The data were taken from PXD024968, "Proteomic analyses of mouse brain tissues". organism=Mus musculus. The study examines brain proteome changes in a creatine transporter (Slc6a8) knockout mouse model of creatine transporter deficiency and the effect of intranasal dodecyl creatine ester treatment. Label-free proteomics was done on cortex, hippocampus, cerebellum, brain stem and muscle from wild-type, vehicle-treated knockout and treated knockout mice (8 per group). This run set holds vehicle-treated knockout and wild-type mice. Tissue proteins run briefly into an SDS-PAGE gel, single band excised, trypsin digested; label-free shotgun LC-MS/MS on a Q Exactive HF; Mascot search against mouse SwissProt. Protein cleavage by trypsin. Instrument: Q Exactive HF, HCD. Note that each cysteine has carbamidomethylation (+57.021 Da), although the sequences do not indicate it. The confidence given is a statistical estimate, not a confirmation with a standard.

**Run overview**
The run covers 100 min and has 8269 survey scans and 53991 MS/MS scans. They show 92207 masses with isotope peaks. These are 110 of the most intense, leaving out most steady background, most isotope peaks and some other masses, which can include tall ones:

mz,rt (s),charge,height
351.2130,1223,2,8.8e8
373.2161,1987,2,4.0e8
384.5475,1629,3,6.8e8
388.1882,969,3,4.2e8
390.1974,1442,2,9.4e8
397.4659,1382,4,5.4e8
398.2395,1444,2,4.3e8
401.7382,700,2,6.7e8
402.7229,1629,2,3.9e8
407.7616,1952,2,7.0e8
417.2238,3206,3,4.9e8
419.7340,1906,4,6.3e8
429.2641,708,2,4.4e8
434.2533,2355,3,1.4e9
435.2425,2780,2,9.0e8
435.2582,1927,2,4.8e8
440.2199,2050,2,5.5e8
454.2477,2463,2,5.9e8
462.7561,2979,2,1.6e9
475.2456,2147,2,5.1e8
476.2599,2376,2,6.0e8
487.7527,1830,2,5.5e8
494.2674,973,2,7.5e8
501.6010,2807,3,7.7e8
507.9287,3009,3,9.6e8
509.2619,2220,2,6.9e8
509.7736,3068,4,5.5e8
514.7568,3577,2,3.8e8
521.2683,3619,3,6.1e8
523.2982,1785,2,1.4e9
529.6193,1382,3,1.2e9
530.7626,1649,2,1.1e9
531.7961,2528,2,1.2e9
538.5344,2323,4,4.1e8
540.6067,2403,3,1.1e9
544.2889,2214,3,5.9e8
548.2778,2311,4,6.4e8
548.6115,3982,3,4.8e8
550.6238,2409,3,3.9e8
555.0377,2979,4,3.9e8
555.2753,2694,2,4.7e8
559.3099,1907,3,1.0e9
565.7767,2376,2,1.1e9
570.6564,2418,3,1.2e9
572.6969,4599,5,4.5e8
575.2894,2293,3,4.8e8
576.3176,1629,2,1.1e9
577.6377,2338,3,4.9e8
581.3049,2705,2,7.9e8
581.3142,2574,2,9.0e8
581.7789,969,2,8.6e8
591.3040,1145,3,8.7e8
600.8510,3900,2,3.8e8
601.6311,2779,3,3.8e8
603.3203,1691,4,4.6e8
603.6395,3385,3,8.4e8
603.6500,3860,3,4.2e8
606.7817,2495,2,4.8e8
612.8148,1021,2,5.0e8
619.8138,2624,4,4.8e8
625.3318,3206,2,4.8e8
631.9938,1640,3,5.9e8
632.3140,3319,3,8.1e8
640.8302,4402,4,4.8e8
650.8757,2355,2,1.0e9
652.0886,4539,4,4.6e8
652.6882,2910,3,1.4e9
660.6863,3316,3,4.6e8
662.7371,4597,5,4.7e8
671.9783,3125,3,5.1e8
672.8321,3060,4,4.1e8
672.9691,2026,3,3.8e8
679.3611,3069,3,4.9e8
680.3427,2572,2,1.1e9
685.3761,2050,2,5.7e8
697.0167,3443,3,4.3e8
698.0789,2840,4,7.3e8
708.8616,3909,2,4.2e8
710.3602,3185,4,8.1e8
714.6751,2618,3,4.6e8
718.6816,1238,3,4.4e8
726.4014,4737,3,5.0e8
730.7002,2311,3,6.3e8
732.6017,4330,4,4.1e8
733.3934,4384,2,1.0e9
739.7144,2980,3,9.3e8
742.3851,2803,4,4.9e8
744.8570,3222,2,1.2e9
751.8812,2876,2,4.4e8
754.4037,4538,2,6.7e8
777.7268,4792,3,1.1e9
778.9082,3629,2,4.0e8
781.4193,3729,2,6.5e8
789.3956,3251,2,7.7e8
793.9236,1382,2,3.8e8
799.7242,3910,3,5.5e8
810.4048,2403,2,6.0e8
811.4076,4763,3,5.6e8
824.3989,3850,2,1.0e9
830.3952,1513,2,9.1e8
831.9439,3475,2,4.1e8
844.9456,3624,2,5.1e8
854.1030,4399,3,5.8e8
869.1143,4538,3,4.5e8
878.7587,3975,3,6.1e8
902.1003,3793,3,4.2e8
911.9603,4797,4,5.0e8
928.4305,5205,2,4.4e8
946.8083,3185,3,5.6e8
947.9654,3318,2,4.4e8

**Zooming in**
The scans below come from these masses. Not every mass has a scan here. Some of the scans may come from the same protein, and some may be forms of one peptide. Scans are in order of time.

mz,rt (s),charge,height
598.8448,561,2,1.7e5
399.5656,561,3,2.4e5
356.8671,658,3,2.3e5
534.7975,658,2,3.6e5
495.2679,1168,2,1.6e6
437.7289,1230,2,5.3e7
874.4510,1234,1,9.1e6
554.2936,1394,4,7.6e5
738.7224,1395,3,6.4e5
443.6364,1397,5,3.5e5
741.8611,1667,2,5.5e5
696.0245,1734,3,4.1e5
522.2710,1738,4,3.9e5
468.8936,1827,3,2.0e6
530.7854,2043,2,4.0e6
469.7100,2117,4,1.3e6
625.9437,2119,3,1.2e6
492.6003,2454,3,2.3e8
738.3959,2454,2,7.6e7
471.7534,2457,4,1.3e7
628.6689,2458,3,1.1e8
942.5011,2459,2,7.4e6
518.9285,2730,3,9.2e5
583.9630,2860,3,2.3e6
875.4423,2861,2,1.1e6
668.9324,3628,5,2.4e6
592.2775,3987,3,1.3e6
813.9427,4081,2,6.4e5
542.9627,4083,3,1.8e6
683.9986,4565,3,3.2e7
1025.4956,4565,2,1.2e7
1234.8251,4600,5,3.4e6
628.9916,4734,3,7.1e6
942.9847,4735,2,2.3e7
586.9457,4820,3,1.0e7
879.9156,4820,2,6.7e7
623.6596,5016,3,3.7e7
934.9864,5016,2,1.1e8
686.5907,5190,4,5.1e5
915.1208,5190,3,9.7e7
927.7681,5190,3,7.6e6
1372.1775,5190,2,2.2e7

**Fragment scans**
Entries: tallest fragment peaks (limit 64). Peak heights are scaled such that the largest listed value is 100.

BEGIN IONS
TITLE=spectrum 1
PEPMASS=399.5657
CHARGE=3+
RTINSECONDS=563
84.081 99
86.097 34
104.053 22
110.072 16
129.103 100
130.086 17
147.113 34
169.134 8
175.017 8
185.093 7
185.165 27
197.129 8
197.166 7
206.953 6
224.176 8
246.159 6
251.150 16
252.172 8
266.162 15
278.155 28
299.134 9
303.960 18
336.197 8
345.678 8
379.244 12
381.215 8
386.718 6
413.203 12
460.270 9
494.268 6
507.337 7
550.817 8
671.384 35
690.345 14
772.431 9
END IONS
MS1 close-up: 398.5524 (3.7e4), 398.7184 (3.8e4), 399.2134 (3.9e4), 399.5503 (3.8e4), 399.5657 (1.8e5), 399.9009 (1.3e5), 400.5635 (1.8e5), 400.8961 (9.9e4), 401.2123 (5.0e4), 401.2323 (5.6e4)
Best match: KLHKPVTDMK - fairly confident
From: Nebulin (Neb, A0A571BF58)
Fragment assignments: imm K-17 (84.081), imm L/I (86.097), imm M (104.053), imm H (110.072), y1-18 (129.103), y1-17 (130.086), y1 (147.113), b2-18 (224.176), y2 (278.155), y6^2 (345.678), b3 (379.244), internal PVTD (413.203), b8^2 (460.270), b4 (507.337), y6 (690.345)

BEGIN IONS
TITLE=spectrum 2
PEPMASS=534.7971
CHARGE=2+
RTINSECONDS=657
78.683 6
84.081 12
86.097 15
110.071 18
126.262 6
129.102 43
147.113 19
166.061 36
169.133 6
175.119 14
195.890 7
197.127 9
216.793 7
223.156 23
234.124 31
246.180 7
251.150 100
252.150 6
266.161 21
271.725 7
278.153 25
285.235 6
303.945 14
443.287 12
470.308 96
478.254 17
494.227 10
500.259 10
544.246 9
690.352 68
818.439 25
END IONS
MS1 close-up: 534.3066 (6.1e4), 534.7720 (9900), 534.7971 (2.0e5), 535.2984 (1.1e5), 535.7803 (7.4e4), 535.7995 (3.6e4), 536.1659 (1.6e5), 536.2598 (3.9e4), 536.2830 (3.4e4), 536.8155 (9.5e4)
Against scan 1, the neutral mass is about 128.10 Da lighter. Shared peaks include scan 1's y1, y2 and y6. Moved by the same mass: that scan's b3 to 251.150 (b2 here).
Best match: LHKPVTDMK - confident
From: Nebulin (Neb, A0A571BF58)
Fragment assignments: imm K-17 (84.081), imm L/I (86.097), imm H (110.071), y1-18 (129.102), y1 (147.113), internal PV-28 (169.133), internal PV (197.127), a2 (223.156), b2 (251.150), internal HK (266.161), y2 (278.153), y8^2 (478.254), y4 (494.227), internal PVTDM (544.246), y6 (690.352), y7 (818.439)

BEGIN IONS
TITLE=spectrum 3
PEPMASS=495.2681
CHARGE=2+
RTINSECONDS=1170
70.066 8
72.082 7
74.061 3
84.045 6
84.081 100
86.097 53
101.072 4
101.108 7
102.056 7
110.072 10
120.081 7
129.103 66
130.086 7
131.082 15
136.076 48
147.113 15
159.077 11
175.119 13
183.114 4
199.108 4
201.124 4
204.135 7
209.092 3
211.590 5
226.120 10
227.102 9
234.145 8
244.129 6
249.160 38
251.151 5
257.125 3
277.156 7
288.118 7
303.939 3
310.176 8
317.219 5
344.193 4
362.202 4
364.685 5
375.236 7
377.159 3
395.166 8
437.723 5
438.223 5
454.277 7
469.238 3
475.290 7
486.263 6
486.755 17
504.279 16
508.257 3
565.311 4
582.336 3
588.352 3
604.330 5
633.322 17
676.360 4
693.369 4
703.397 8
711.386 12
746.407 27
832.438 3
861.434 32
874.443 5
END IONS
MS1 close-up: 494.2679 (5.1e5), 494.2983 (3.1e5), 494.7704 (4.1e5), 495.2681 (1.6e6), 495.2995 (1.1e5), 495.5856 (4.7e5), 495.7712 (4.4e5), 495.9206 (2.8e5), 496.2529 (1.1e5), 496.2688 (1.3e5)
Best match: KDLEESIR - confident
From: Nebulin (Neb, A0A571BF58)
Fragment assignments: imm E-18 (84.045), imm K-17 (84.081), imm L/I (86.097), a1 (101.108), imm E (102.056), y1 (175.119), b2-18 (226.120), b2-17 (227.102), b2 (244.129), y3 (375.236), precursor-17^2 (486.755), y4 (504.279), y5 (633.322), y6 (746.407), y7 (861.434)
Apparently also in the isolation window: LYEQHLGK, 2+, precursor 494.27. Ions: y1 (147.113), y2 (204.135), b2 (277.156), y3 (317.219), y4 (454.277), y5 (582.336), y7 (874.443)

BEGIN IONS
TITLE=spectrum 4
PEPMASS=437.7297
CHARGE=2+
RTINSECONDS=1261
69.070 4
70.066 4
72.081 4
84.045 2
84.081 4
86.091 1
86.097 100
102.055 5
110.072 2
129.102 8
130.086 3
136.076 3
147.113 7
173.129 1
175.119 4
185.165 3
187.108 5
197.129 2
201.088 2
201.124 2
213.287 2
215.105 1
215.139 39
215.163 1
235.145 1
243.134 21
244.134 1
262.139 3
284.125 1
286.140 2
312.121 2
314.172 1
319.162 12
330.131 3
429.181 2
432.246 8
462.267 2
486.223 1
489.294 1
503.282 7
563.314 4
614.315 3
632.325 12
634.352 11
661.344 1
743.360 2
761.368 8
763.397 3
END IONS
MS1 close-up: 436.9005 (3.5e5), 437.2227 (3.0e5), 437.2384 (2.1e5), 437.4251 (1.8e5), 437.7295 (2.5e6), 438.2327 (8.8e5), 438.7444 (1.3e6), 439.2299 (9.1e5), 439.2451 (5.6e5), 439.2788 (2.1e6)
Best match: IEEALGDK - confident
From: Beta-enolase (Eno3, P21550)
Fragment assignments: imm E-18 (84.045), imm K-17 (84.081), imm L/I (86.097), imm E (102.055), y1-18 (129.102), y1-17 (130.086), y1 (147.113), internal EA (201.088), a2 (215.139), b2 (243.134), y2 (262.139), internal LGD (286.140), internal EEA-18 (312.121), internal EAL (314.172), y3 (319.162), internal EEA (330.131), y4 (432.246), y5 (503.282), y6-18 (614.315), y6 (632.325), y7-18 (743.360), y7 (761.368)

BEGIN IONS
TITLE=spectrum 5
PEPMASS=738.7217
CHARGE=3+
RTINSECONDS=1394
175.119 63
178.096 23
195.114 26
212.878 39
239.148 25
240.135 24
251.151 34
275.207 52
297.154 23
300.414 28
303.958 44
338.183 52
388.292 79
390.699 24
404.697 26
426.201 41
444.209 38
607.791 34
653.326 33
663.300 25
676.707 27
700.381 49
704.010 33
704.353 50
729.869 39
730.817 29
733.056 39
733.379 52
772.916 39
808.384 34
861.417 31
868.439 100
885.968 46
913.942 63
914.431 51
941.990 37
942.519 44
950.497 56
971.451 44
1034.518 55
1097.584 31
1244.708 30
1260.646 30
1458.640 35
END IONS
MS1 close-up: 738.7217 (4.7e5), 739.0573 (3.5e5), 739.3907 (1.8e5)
Best match: DAKENLHYTTVADRPDIKK - fairly confident
From: Nebulin (Neb, A0A571BF58)
Fragment assignments: y2 (275.207), b3-18 (297.154), y3 (388.292), b7^2 (404.697), b4-18 (426.201), b4 (444.209), b6-18 (653.326), precursor-17^3 (733.056), b7 (808.384), y15^2 (885.968), b16^2 (913.942), y16-17^2 (941.990), y8 (942.519), y16^2 (950.497), b8 (971.451), b18^2 (1034.518)

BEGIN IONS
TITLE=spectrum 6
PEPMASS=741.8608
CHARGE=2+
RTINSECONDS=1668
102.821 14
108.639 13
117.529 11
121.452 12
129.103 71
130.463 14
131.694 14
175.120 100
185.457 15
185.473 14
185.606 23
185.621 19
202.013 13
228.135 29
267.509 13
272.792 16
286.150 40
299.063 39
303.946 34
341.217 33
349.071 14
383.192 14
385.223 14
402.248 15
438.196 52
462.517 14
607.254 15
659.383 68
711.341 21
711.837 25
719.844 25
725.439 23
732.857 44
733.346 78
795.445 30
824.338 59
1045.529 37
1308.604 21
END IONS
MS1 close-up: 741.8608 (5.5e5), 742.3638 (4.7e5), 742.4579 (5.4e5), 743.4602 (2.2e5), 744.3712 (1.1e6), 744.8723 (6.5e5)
Best match: KATDAEADVASLNR, carrying a sodium ion in place of a proton (+21.982 Da) at an undetermined site - tentative
From: Tropomyosin alpha-1 chain (Tpm1, P58771) (or a close relative), if the peptide is right
Fragment assignments: y1 (175.120), internal LN (228.135), y3-17 (385.223), y3 (402.248), b4 (438.196), y6 (659.383), precursor-18^2 (732.857), precursor-17^2 (733.346), b8 (824.338), y10 (1045.529), b13 (1308.604)

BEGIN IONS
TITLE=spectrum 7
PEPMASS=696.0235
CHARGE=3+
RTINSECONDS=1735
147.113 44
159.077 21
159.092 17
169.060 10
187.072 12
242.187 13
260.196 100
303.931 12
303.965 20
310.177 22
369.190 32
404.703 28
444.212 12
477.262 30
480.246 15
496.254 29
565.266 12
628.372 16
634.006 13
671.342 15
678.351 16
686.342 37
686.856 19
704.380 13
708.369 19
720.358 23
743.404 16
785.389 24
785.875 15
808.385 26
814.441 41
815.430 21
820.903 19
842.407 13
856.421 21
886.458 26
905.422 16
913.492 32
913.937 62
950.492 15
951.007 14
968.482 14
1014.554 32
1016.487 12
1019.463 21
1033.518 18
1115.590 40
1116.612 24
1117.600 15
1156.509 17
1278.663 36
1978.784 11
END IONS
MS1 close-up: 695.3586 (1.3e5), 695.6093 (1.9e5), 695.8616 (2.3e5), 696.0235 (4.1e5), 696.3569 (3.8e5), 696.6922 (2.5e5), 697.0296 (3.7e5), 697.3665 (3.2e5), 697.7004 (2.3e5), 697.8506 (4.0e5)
Against scan 5, the neutral mass is about 128.09 Da lighter. The peaks in common include scan 5's b4, b7, b7^2 and b16^2. Moved by the same mass, divided by the ion's charge: scan 5's y2 to 147.113 (y1 here), y3 to 260.196 (y2 here), y8 to 814.441 (y7 here), y16^2 to 886.458 (y15^2 here).
Best match: DAKENLHYTTVADRPDIK - confident
From: Nebulin (Neb, A0A571BF58)
Fragment assignments: y1 (147.113), a2 (159.077), b2-18 (169.060), b2 (187.072), y2-18 (242.187), y2 (260.196), internal DRP (369.190), b7^2 (404.703), b4 (444.212), y5 (628.372), y16^3 (634.006), b6 (671.342), y12^2 (708.369), y6 (743.404), b7 (808.385), y7 (814.441), b15^2 (856.421), y15^2 (886.458), b16-17^2 (905.422), b16^2 (913.937), y16^2 (950.492), y9 (1014.554), y10 (1115.590), b10-17 (1156.509), y11 (1278.663)

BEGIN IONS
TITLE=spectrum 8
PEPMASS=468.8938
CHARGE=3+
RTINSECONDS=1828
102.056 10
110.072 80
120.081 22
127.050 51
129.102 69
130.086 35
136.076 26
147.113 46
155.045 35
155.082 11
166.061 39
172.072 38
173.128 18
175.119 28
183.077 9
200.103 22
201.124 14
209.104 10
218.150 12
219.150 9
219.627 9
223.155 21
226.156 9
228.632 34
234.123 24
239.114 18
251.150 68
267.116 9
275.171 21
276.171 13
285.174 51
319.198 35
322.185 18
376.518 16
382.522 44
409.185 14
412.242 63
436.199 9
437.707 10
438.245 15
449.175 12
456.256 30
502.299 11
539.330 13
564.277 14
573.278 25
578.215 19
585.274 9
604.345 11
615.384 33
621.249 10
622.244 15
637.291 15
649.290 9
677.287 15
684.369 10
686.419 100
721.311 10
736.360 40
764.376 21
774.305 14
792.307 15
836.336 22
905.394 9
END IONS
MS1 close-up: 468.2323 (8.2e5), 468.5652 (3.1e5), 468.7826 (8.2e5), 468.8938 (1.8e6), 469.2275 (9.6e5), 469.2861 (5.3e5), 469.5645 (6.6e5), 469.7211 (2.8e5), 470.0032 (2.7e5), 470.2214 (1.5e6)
Best match: GNPTVEVDLHTAK plus an aluminium ion in place of three protons (+23.958 Da), site not determined - fairly confident
From: Beta-enolase (Eno3, P21550)
Fragment assignments: imm H (110.072), y1-18 (129.102), y1-17 (130.086), y1 (147.113), b2-17 (155.045), b2 (172.072), y2-17 (201.124), y2 (218.150), y4-18^2 (219.627), y4^2 (228.632), y5-18^2 (276.171), y5^2 (285.174), y3 (319.198), y4-18 (438.245), y4 (456.256), b6 (622.244), y6 (684.369), b7 (721.311), b8 (836.336)

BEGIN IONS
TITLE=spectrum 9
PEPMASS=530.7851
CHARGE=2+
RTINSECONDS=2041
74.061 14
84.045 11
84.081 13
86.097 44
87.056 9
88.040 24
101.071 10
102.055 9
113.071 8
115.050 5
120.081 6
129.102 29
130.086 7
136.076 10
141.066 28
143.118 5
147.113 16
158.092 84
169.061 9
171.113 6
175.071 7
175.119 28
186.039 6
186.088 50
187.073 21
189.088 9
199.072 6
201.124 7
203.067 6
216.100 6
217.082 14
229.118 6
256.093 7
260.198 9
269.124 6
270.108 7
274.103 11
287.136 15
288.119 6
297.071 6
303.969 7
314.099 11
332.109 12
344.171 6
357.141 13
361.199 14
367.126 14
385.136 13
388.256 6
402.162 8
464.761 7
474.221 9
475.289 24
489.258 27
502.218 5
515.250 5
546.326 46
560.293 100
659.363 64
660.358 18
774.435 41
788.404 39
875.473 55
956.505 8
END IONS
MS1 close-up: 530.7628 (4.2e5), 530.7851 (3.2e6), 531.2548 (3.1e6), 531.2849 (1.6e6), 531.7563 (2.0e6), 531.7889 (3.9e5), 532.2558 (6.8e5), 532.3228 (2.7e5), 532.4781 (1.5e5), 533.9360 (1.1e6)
Best match: NATDIASQIK - confident
From: Nebulin (Neb, A0A571BF58)
Fragment assignments: imm T (74.061), imm Q-17 (84.045), imm K-17 (84.081), imm L/I (86.097), a1 (87.056), imm D (88.040), imm Q (101.071), y1-18 (129.102), y1-17 (130.086), y1 (147.113), a2 (158.092), b2-17 (169.061), b2 (186.088), internal TD-28 (189.088), internal TD-18 (199.072), internal DI-28 (201.124), internal SQ (216.100), internal TD (217.082), internal DI (229.118), y2 (260.198), b3-18 (269.124), b3-17 (270.108), b3 (287.136), internal ATD (288.119), b4-17 (385.136), y3 (388.256), b4 (402.162), y9-18^2 (464.761), y4 (475.289), b5 (515.250), y5 (546.326), y7 (774.435)

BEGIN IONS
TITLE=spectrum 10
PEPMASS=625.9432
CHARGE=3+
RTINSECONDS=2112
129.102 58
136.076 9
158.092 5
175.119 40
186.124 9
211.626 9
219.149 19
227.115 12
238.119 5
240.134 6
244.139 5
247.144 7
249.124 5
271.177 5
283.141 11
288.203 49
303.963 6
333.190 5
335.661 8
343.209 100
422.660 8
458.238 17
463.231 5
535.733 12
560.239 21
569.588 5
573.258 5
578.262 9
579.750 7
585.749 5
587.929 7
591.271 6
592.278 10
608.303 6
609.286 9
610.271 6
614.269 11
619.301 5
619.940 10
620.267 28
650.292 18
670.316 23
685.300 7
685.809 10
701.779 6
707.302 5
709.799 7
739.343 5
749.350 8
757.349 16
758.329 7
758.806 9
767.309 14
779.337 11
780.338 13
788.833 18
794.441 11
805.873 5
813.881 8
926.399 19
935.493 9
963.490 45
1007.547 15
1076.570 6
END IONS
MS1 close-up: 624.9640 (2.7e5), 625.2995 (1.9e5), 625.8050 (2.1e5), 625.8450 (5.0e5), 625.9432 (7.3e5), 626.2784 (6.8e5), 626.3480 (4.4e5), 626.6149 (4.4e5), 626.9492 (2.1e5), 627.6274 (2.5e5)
Best match: NGKYDLDFKSPDDPAR + a calcium ion in place of two protons (+37.947 Da) (site open) - fairly confident
From: Beta-enolase (Eno3, P21550)
Fragment assignments: imm Y (136.076), y1-17 (158.092), y1 (175.119), internal GK (186.124), b3-17 (283.141), y6^2 (335.661), y3 (343.209), b7^2 (422.660), y4 (458.238), b4 (463.231), b9^2 (560.239), y5 (573.258), b5 (578.262), y15^3 (587.929), precursor-18^3 (619.940), precursor-17^3 (620.267), y6 (670.316), y12^2 (707.302), b12^2 (709.799), y7-18 (739.343), y7 (757.349), b13-17^2 (758.806), b13^2 (767.309), y13^2 (788.833)

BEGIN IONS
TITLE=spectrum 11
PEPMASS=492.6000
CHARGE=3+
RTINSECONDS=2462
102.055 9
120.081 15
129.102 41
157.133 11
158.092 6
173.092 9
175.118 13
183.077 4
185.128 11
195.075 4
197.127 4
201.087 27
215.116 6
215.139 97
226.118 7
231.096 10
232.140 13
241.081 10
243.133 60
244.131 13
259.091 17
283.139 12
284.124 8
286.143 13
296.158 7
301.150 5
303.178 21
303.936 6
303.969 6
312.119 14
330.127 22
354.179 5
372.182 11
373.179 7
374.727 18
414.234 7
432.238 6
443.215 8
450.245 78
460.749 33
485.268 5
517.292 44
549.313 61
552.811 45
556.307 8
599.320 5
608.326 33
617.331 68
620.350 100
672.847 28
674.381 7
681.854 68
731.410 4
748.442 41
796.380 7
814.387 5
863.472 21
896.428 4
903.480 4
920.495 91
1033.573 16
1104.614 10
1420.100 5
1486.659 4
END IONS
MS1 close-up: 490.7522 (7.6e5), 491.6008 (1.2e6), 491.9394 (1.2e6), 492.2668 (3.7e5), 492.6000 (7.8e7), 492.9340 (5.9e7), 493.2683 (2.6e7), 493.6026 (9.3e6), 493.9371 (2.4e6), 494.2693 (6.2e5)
Relative to scan 4, the neutral mass is about 601.33 Da heavier. The peaks in common include that scan's b2. Moved by the same mass: that scan's y1 to 748.442 (y7 here), y2 to 863.472 (y8 here), y3 to 920.495 (y9 here), y4 to 1033.573 (y10 here), y5 to 1104.614 (y11 here).
Best match: IEEALGDKAVFAGR - confident
From: Beta-enolase (Eno3, P21550)
Fragment assignments: imm E (102.055), imm F (120.081), internal AL-28 (157.133), y1-17 (158.092), internal EA-28 (173.092), y1 (175.118), internal EA-18 (183.077), internal AL (185.128), internal EA (201.087), y2-17 (215.116), a2 (215.139), internal EE-28 (231.096), y2 (232.140), internal EE-18 (241.081), b2 (243.133), internal EE (259.091), internal GDK (301.150), y3 (303.178), internal EEA-18 (312.119), internal EEA (330.127), y7^2 (374.727), internal LGDK (414.234), y8^2 (432.238), b4 (443.215), y4 (450.245), y9^2 (460.749), y10^2 (517.292), y5 (549.313), y11^2 (552.811), y12-18^2 (608.326), y12^2 (617.331), y6 (620.350), y13-18^2 (672.847), y13^2 (681.854), y7-17 (731.410), y7 (748.442), y8 (863.472), y9 (920.495), y10 (1033.573), y11 (1104.614)

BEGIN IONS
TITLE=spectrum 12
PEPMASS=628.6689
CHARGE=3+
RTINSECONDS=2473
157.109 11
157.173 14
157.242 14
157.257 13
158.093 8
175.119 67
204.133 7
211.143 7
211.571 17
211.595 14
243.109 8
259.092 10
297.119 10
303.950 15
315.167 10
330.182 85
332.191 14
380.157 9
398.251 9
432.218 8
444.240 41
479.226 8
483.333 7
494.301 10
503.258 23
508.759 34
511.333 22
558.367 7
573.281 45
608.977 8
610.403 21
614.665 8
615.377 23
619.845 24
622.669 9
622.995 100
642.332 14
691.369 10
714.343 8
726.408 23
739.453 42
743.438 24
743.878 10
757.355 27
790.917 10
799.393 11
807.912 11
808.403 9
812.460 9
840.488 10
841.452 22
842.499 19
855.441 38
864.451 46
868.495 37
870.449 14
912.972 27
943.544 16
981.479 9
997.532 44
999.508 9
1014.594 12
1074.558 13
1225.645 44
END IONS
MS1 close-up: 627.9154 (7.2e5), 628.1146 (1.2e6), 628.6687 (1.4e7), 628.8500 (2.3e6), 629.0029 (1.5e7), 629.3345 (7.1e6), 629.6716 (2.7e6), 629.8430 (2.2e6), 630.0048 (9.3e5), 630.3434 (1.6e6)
Best match: RIQLVEEELDRAQER - confident
From: Tropomyosin alpha-1 chain (Tpm1, P58771) (or a close relative)
Fragment assignments: y1-18 (157.109), y1-17 (158.093), y1 (175.119), internal EE (259.092), y5^2 (330.182), b3 (398.251), y3 (432.218), y7^2 (444.240), b4-17 (494.301), y4 (503.258), y8^2 (508.759), b4 (511.333), y9^2 (573.281), b5 (610.403), precursor-18^3 (622.669), precursor-17^3 (622.995), y5-17 (642.332), b11^2 (691.369), b6 (739.453), y12^2 (743.878), y6-17 (757.355), b13^2 (790.917), y13-17^2 (799.393), y13^2 (807.912), a7 (840.488), b14^2 (855.441), y14^2 (864.451), b7 (868.495), y7-17 (870.449), b8 (997.532), b10 (1225.645)

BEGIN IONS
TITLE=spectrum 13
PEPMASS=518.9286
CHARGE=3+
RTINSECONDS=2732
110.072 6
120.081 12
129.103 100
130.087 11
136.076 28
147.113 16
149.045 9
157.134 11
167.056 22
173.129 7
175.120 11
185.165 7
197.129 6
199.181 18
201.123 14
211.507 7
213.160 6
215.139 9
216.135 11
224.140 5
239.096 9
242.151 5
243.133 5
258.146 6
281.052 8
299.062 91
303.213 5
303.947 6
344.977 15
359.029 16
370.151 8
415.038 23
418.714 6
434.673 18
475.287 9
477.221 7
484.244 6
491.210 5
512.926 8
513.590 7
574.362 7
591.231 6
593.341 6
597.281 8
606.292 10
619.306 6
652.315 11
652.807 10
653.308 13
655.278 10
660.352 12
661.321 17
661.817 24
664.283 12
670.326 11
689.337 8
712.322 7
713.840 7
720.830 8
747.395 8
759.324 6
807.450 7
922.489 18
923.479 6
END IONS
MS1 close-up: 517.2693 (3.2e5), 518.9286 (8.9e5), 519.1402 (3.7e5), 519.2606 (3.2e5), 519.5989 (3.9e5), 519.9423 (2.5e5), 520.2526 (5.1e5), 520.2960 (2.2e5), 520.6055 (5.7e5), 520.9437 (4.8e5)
Best match: SKQLEDELVSLQK with a calcium ion in place of two protons (+37.947 Da) (unlocalised) - fairly confident
From: Tropomyosin alpha-1 chain (Tpm1, P58771)
Fragment assignments: y1-18 (129.103), y1-17 (130.087), y1 (147.113), b2 (216.135), y2-17 (258.146), b6^2 (370.151), b7^2 (434.673), y4 (475.287), b8^2 (491.210), precursor-18^3 (512.926), y5 (574.362), y10^2 (606.292), y11-18^2 (661.321), y11-17^2 (661.817), y11^2 (670.326)

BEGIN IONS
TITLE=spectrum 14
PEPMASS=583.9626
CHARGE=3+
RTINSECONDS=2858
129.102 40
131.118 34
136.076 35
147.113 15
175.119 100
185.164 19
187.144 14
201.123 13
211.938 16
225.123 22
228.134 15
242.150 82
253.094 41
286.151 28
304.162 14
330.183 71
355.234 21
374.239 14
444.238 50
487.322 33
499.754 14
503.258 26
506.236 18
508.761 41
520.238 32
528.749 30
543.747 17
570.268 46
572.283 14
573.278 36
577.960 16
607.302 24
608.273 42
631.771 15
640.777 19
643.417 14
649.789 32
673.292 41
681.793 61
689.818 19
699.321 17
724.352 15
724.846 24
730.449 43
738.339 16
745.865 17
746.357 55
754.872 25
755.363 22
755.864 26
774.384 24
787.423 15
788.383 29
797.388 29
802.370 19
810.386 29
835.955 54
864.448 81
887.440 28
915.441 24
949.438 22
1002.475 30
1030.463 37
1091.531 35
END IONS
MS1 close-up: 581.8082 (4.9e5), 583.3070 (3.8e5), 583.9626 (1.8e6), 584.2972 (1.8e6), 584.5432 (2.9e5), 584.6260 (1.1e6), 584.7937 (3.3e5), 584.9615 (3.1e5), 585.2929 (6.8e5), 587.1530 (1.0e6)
Against scan 12, this peptide measures about 134.12 Da lighter. Recurring here: that scan's y1, y4, y5^2, y7^2, y8^2 and y9^2. Moved by the same mass, divided by the ion's charge: that scan's b10 to 1091.531 (b9 here), b14^2 to 788.383 (b13^2 here).
Best match: IQLVEEELDRAQER with a sodium ion in place of a proton (+21.982 Da) (unlocalised) - fairly confident
From: Tropomyosin alpha-1 chain (Tpm1, P58771) (or a close relative)
Fragment assignments: y1 (175.119), b2-17 (225.123), b2 (242.150), y2-18 (286.151), y2 (304.162), y5^2 (330.183), b3 (355.234), y7^2 (444.238), y8-18^2 (499.754), y4 (503.258), y8^2 (508.761), y9^2 (573.278), precursor-18^3 (577.960), y11-17^2 (689.818), y12-18^2 (745.865), y12-17^2 (746.357), y12^2 (754.872), y6 (774.384), b13^2 (788.383), y13-17^2 (810.386), b9 (1091.531)

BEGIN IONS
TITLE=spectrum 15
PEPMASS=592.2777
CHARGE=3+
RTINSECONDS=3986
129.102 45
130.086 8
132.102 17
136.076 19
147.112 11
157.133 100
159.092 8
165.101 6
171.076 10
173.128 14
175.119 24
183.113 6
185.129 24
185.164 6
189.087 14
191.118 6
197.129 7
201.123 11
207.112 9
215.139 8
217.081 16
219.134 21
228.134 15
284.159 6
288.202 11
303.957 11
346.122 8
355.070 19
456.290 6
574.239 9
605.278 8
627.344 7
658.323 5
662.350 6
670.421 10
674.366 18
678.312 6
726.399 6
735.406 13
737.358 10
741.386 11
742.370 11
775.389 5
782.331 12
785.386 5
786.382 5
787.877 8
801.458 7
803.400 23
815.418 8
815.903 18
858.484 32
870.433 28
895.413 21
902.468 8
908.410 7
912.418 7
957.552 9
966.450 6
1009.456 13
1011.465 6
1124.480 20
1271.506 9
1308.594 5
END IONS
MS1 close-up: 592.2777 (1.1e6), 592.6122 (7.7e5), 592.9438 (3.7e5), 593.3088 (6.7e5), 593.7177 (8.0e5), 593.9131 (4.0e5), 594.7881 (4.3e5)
Best match: AISEELDHALNDM[Oxidation]TSI - fairly confident
From: Tropomyosin alpha-1 chain (Tpm1, P58771)
Fragment assignments: y1 (132.102), a2 (157.133), b2 (185.129), y2-18 (201.123), y2 (219.134), internal SEE (346.122), b8 (895.413), b9 (966.450), b12 (1308.594)

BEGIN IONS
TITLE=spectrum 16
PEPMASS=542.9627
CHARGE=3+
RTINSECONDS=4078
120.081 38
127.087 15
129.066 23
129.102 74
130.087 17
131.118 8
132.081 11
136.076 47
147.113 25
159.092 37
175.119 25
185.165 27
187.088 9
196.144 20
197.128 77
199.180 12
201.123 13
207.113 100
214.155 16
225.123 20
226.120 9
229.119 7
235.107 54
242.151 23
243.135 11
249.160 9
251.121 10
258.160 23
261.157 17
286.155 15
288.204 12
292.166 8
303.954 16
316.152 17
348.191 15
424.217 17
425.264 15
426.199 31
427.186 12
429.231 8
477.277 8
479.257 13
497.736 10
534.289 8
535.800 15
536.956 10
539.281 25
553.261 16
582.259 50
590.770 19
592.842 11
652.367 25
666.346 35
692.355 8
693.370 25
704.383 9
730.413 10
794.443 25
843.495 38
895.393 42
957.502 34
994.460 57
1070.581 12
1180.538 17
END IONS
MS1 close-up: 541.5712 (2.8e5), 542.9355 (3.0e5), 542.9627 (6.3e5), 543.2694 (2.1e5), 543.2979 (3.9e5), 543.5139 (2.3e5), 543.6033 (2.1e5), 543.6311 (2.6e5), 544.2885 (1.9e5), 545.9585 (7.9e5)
Best match: QISDILYKLEYNK - confident
From: Nebulin (Neb, A0A571BF58)
Fragment assignments: y1-18 (129.102), y1-17 (130.087), imm Y (136.076), y1 (147.113), a2 (214.155), b2-17 (225.123), b2 (242.151), y2 (261.157), internal ISD (316.152), y3 (424.217), b4-18 (426.199), b4-17 (427.186), y7^2 (479.257), internal YKLE (534.289), y8^2 (535.800), precursor-18^3 (536.956), b5-18 (539.281), y4 (553.261), b6-18 (652.367), y5 (666.346), y11^2 (693.370), y6 (794.443), y7 (957.502), y8 (1070.581)

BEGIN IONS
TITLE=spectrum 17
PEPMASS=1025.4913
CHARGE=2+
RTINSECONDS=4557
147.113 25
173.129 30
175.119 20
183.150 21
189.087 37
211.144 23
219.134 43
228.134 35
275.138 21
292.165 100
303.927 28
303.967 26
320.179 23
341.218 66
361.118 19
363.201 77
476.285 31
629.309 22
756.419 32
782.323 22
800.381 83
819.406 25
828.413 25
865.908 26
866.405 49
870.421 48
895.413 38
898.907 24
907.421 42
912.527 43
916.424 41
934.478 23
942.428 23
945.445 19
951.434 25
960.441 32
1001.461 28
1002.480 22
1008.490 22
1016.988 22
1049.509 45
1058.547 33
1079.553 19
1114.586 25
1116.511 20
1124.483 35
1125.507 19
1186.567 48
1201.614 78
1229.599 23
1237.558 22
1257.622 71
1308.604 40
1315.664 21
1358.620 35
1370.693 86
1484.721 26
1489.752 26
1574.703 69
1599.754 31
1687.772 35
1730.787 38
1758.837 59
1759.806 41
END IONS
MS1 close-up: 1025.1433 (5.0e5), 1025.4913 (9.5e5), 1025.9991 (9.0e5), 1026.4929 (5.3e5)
Best match: YKAISEELDHALNDMTSI - confident
From: Tropomyosin alpha-1 chain (Tpm1, P58771)
Fragment assignments: internal TS (189.087), y2 (219.134), internal LN (228.134), b2-17 (275.138), b2 (292.165), y3 (320.179), internal NDM (361.118), b3 (363.201), b4 (476.285), b11^2 (629.309), b14^2 (800.381), b15^2 (865.908), b15^2 isotope (866.405), b16-18^2 (907.421), b16^2 (916.424), b8 (934.478), b17-17^2 (951.434), y9 (1001.461), precursor-17^2 (1016.988), b9 (1049.509), y10 (1116.511), b10 (1186.567), y11 (1229.599), b11 (1257.622), y12 (1358.620), b12 (1370.693), b13 (1484.721), y14 (1574.703), b14 (1599.754), y15 (1687.772), b15 (1730.787), y16 (1758.837)

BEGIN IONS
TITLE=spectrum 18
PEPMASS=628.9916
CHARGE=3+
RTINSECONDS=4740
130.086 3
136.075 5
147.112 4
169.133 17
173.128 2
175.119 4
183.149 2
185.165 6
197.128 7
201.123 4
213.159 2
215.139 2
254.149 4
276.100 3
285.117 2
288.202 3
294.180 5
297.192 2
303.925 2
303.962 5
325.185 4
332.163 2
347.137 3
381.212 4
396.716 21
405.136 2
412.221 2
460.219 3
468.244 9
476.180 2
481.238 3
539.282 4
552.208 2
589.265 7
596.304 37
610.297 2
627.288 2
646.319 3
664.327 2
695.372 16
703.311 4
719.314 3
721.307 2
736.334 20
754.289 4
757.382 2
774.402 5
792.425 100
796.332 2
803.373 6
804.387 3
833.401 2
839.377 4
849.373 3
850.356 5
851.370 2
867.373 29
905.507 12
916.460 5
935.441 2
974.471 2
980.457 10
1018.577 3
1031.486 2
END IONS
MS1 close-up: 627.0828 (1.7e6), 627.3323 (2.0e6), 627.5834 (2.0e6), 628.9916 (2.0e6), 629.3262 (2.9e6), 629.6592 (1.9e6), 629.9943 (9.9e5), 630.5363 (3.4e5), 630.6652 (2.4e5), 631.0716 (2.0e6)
Best match: LAM[Oxidation]QEFMILPVGASSFK - confident
From: Beta-enolase (Eno3, P21550)
Fragment assignments: y1-17 (130.086), y1 (147.112), internal PV-28 (169.133), internal PV (197.128), internal PVG (254.149), internal M[Oxidation]Q (276.100), y2 (294.180), internal PVGA (325.185), b3 (332.163), internal AM[Oxidation]Q (347.137), y3 (381.212), y8^2 (396.716), internal PVGAS (412.221), b4 (460.219), y4 (468.244), internal AM[Oxidation]QE (476.180), y5 (539.282), internal M[Oxidation]QEF (552.208), b5 (589.265), y6 (596.304), y7 (695.372), b6-17 (719.314), b6 (736.334), y8 (792.425), b7-64 (803.373), a7 (839.377), b7 (867.373), y9 (905.507), b8-64 (916.460), b8 (980.457)

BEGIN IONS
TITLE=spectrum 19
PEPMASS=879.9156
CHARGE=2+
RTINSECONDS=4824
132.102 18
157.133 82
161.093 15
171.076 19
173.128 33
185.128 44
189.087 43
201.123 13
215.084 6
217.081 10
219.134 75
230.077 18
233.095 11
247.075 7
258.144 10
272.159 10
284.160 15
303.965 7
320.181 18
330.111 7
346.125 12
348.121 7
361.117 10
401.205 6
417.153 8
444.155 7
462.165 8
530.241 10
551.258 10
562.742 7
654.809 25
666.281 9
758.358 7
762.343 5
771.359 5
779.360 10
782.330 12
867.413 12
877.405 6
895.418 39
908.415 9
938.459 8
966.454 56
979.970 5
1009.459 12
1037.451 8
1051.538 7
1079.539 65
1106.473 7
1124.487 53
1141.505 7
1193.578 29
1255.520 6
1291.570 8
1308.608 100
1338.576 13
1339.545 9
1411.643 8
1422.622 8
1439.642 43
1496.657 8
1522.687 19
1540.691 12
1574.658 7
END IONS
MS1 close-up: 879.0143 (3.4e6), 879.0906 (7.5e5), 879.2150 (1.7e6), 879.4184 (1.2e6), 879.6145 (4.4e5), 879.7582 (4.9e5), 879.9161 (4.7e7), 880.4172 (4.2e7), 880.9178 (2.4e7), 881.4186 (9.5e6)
Against scan 15, the neutral mass is about 15.99 Da lighter. Shared peaks include that scan's b2, b8, b9, b12, y1 and y2.
Best match: AISEELDHALNDMTSI - confident
From: Tropomyosin alpha-1 chain (Tpm1, P58771)
Fragment assignments: y1 (132.102), a2 (157.133), internal TS-28 (161.093), internal TS-18 (171.076), b2 (185.128), internal TS (189.087), y2-18 (201.123), internal MT-18 (215.084), internal SE (217.081), y2 (219.134), internal ND (230.077), internal MT (233.095), internal DM (247.075), b3 (272.159), y3 (320.181), internal DMT-18 (330.111), internal SEE (346.125), internal DMT (348.121), internal NDM (361.117), b4 (401.205), internal NDMT (462.165), b5 (530.241), b12^2 (654.809), b7 (758.358), b14-17^2 (762.343), b8-18 (877.405), b8 (895.418), a9 (938.459), b9 (966.454), a10 (1051.538), b10 (1079.539), b11 (1193.578), b12-17 (1291.570), b12 (1308.608), a13 (1411.643), b13-17 (1422.622), b13 (1439.642), b14-18 (1522.687), b14 (1540.691)

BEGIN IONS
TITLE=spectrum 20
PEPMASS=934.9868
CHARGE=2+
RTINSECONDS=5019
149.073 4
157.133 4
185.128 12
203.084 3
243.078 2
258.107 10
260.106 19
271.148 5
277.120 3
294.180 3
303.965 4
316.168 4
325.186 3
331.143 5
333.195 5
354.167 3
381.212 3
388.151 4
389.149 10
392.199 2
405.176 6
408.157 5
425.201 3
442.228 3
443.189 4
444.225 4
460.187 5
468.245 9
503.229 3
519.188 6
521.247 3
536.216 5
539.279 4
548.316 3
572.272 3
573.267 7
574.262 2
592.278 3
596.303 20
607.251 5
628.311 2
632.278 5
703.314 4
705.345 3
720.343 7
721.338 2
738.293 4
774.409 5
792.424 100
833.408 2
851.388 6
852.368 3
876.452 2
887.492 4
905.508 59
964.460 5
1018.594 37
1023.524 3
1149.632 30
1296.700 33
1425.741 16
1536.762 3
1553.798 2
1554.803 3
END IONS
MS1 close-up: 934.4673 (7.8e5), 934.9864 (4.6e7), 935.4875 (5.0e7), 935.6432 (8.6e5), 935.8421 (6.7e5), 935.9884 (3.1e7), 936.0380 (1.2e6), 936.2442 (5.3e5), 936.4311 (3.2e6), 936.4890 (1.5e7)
Against scan 18, this peptide measures about 15.99 Da lighter. The peaks in common include that scan's y2, y3, y4, y5, y6, y8 and y9. Shifted by that mass: scan 18's b3 to 316.168, b4 to 444.225, b5 to 573.267, b6 to 720.343, b8 to 964.460.
Best match: LAMQEFMILPVGASSFK - confident
From: Beta-enolase (Eno3, P21550)
Fragment assignments: a2 (157.133), b2 (185.128), internal AM (203.084), internal QE (258.107), internal MQ (260.106), internal EF (277.120), y2 (294.180), b3 (316.168), internal PVGA (325.186), internal AMQ (331.143), y3 (381.212), internal MQE (389.149), internal FMI (392.199), internal QEF (405.176), internal EFM (408.157), b4 (444.225), internal AMQE (460.187), y4 (468.245), internal MQEF (536.216), y5 (539.279), b5 (573.267), y6 (596.303), b6-17 (703.314), b6 (720.343), y8-18 (774.409), y8 (792.424), y9-18 (887.492), y9 (905.508), b8 (964.460), y10 (1018.594), y11 (1149.632), y12 (1296.700), y13 (1425.741), y14-17 (1536.762), y14 (1553.798), y14 isotope (1554.803)

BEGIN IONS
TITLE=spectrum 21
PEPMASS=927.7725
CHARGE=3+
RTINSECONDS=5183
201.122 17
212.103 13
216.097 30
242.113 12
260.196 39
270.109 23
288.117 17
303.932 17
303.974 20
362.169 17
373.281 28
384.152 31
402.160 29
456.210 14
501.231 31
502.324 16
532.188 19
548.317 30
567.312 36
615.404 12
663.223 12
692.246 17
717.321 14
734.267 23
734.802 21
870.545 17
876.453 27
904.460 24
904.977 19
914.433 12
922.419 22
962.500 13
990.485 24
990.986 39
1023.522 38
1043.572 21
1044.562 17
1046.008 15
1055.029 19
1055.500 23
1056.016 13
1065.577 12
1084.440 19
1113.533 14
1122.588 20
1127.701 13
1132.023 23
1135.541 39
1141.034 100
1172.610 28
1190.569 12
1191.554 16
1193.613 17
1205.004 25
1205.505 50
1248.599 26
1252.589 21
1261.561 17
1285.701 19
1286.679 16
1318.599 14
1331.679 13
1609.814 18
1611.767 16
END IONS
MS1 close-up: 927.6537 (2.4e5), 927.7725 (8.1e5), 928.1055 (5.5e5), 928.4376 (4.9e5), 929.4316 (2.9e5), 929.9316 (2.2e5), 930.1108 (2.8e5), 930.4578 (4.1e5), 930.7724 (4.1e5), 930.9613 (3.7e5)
Best match: DATNVGDEGGFAPNILENNEALELLK, carrying a potassium ion in place of a proton (+37.956 Da) at an undetermined site - tentative
From: Beta-enolase (Eno3, P21550), if the peptide is right
Fragment assignments: y2 (260.196), b3-18 (270.109), b3 (288.117), y3 (373.281), b4-18 (384.152), b4 (402.160), b5 (501.231), y4 (502.324), internal PNILE (567.312), y5 (615.404), y18-18^2 (962.500), y9 (1043.572), y19-18^2 (1046.008), y19^2 (1055.029), y21-18^2 (1132.023), y21^2 (1141.034), y10 (1172.610), y22^2 (1190.569), y11 (1285.701)

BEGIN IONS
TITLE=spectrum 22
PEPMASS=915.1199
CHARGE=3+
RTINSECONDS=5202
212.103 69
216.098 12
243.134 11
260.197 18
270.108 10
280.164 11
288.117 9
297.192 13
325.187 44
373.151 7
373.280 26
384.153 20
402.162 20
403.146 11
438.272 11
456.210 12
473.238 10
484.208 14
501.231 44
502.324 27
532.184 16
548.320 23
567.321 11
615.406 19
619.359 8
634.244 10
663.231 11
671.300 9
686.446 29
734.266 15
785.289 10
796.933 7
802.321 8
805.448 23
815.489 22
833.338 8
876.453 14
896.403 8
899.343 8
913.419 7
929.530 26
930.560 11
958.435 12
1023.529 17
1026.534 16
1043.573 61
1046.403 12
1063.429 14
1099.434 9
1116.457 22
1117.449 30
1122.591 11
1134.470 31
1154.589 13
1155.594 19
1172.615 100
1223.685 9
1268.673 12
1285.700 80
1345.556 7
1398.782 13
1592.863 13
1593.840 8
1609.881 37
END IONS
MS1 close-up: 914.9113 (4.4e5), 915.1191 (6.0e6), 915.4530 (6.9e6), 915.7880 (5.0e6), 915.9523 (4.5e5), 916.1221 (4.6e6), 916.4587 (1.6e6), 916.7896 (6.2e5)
Best match: DATNVGDEGGFAPNILENNEALELLK - confident
From: Beta-enolase (Eno3, P21550)
Fragment assignments: internal PN (212.103), internal TN (216.098), internal LE (243.134), y2 (260.197), b3-18 (270.108), b3 (288.117), internal PNI (325.187), y3 (373.280), b4-18 (384.153), b4 (402.162), internal PNIL (438.272), a5 (473.238), b5-17 (484.208), b5 (501.231), y4 (502.324), y5 (615.406), y6 (686.446), b8-17 (785.289), y14-17^2 (796.933), b8 (802.321), y14^2 (805.448), y7 (815.489), b10-17 (899.343), y8 (929.530), y9 (1043.573), b11-17 (1046.403), b11 (1063.429), b12-18 (1116.457), b12-17 (1117.449), b12 (1134.470), y10-17 (1155.594), y10 (1172.615), y11-17 (1268.673), y11 (1285.700), b14 (1345.556), y12 (1398.782), y14-17 (1592.863), y14 (1609.881)

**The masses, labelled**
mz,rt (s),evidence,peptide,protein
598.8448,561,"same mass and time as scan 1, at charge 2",KLHKPVTDMK,Neb
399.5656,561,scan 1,KLHKPVTDMK,Neb
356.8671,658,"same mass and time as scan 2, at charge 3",LHKPVTDMK,Neb
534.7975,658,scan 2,LHKPVTDMK,Neb
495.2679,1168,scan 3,KDLEESIR,Neb
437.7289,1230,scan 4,IEEALGDK,Eno3
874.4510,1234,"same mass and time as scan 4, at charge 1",IEEALGDK,Eno3
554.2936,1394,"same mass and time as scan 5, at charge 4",DAKENLHYTTVADRPDIKK,Neb
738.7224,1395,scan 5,DAKENLHYTTVADRPDIKK,Neb
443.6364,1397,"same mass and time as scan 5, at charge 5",DAKENLHYTTVADRPDIKK,Neb
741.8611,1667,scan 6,KATDAEADVASLNR with a sodium ion in place of a proton (+21.982 Da); the site is not settled (only a guess),"Tpm1 (or a close relative), if the peptide is right"
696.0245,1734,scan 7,DAKENLHYTTVADRPDIK,Neb
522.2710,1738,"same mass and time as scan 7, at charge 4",DAKENLHYTTVADRPDIK,Neb
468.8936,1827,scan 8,GNPTVEVDLHTAK + an aluminium ion in place of three protons (+23.958 Da) (site open),Eno3
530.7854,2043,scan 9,NATDIASQIK,Neb
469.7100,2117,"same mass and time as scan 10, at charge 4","NGKYDLDFKSPDDPAR, carrying a calcium ion in place of two protons (+37.947 Da) at an undetermined site",Eno3
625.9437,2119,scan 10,"NGKYDLDFKSPDDPAR and a calcium ion in place of two protons (+37.947 Da), position not fixed by the fragments",Eno3
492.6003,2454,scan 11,IEEALGDKAVFAGR,Eno3
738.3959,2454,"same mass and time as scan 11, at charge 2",IEEALGDKAVFAGR,Eno3
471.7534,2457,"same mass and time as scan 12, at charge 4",RIQLVEEELDRAQER,Tpm1 (or a close relative)
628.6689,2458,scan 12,RIQLVEEELDRAQER,Tpm1 (or a close relative)
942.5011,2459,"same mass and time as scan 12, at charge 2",RIQLVEEELDRAQER,Tpm1 (or a close relative)
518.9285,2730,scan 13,SKQLEDELVSLQK with a calcium ion in place of two protons (+37.947 Da); the site is not settled,Tpm1
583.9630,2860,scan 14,"IQLVEEELDRAQER, carrying a sodium ion in place of a proton (+21.982 Da) at an undetermined site",Tpm1 (or a close relative)
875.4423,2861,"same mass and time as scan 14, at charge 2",IQLVEEELDRAQER + a sodium ion in place of a proton (+21.982 Da) (site open),Tpm1 (or a close relative)
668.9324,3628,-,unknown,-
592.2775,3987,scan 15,AISEELDHALNDM[Oxidation]TSI,Tpm1
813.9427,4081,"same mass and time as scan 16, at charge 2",QISDILYKLEYNK,Neb
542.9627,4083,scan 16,QISDILYKLEYNK,Neb
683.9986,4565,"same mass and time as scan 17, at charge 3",YKAISEELDHALNDMTSI,Tpm1
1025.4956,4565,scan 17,YKAISEELDHALNDMTSI,Tpm1
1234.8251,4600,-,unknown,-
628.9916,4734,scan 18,LAM[Oxidation]QEFMILPVGASSFK,Eno3
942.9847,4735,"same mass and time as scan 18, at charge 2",LAM[Oxidation]QEFMILPVGASSFK,Eno3
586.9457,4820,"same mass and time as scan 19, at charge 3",AISEELDHALNDMTSI,Tpm1
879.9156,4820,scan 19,AISEELDHALNDMTSI,Tpm1
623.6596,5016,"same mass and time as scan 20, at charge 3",LAMQEFMILPVGASSFK,Eno3
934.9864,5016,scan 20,LAMQEFMILPVGASSFK,Eno3
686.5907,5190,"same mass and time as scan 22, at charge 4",DATNVGDEGGFAPNILENNEALELLK,Eno3
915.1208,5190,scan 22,DATNVGDEGGFAPNILENNEALELLK,Eno3
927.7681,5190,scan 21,"DATNVGDEGGFAPNILENNEALELLK plus a potassium ion in place of a proton (+37.956 Da), site not determined (only a guess)","Eno3, if the peptide is right"
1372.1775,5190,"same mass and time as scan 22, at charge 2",DATNVGDEGGFAPNILENNEALELLK,Eno3

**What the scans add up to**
- Scans 1, 2, 3, 5, 7, 9 and 16: 7 peptides of Nebulin (Neb, A0A571BF58). These scans cover residues 6229-6241, 6488-6506, 6597-6606, 6735-6742 and 6798-6807 of its 7523 residues.
- Scans 4, 8, 10, 11, 18, 20 and 22: 6 peptides of Beta-enolase (Eno3, P21550). These scans cover residues 16-28, 163-179, 203-228, 254-269 and 413-426 of its 434 residues. Scan 21 may belong here too.
- Scans 12, 13, 14, 15, 17 and 19: 5 peptides of Tropomyosin alpha-1 chain (Tpm1, P58771). These scans cover residues 36-48, 91-105 and 267-284 of its 284 residues. 2 of the peptides could also come from a close relative. Scan 6 may belong here too.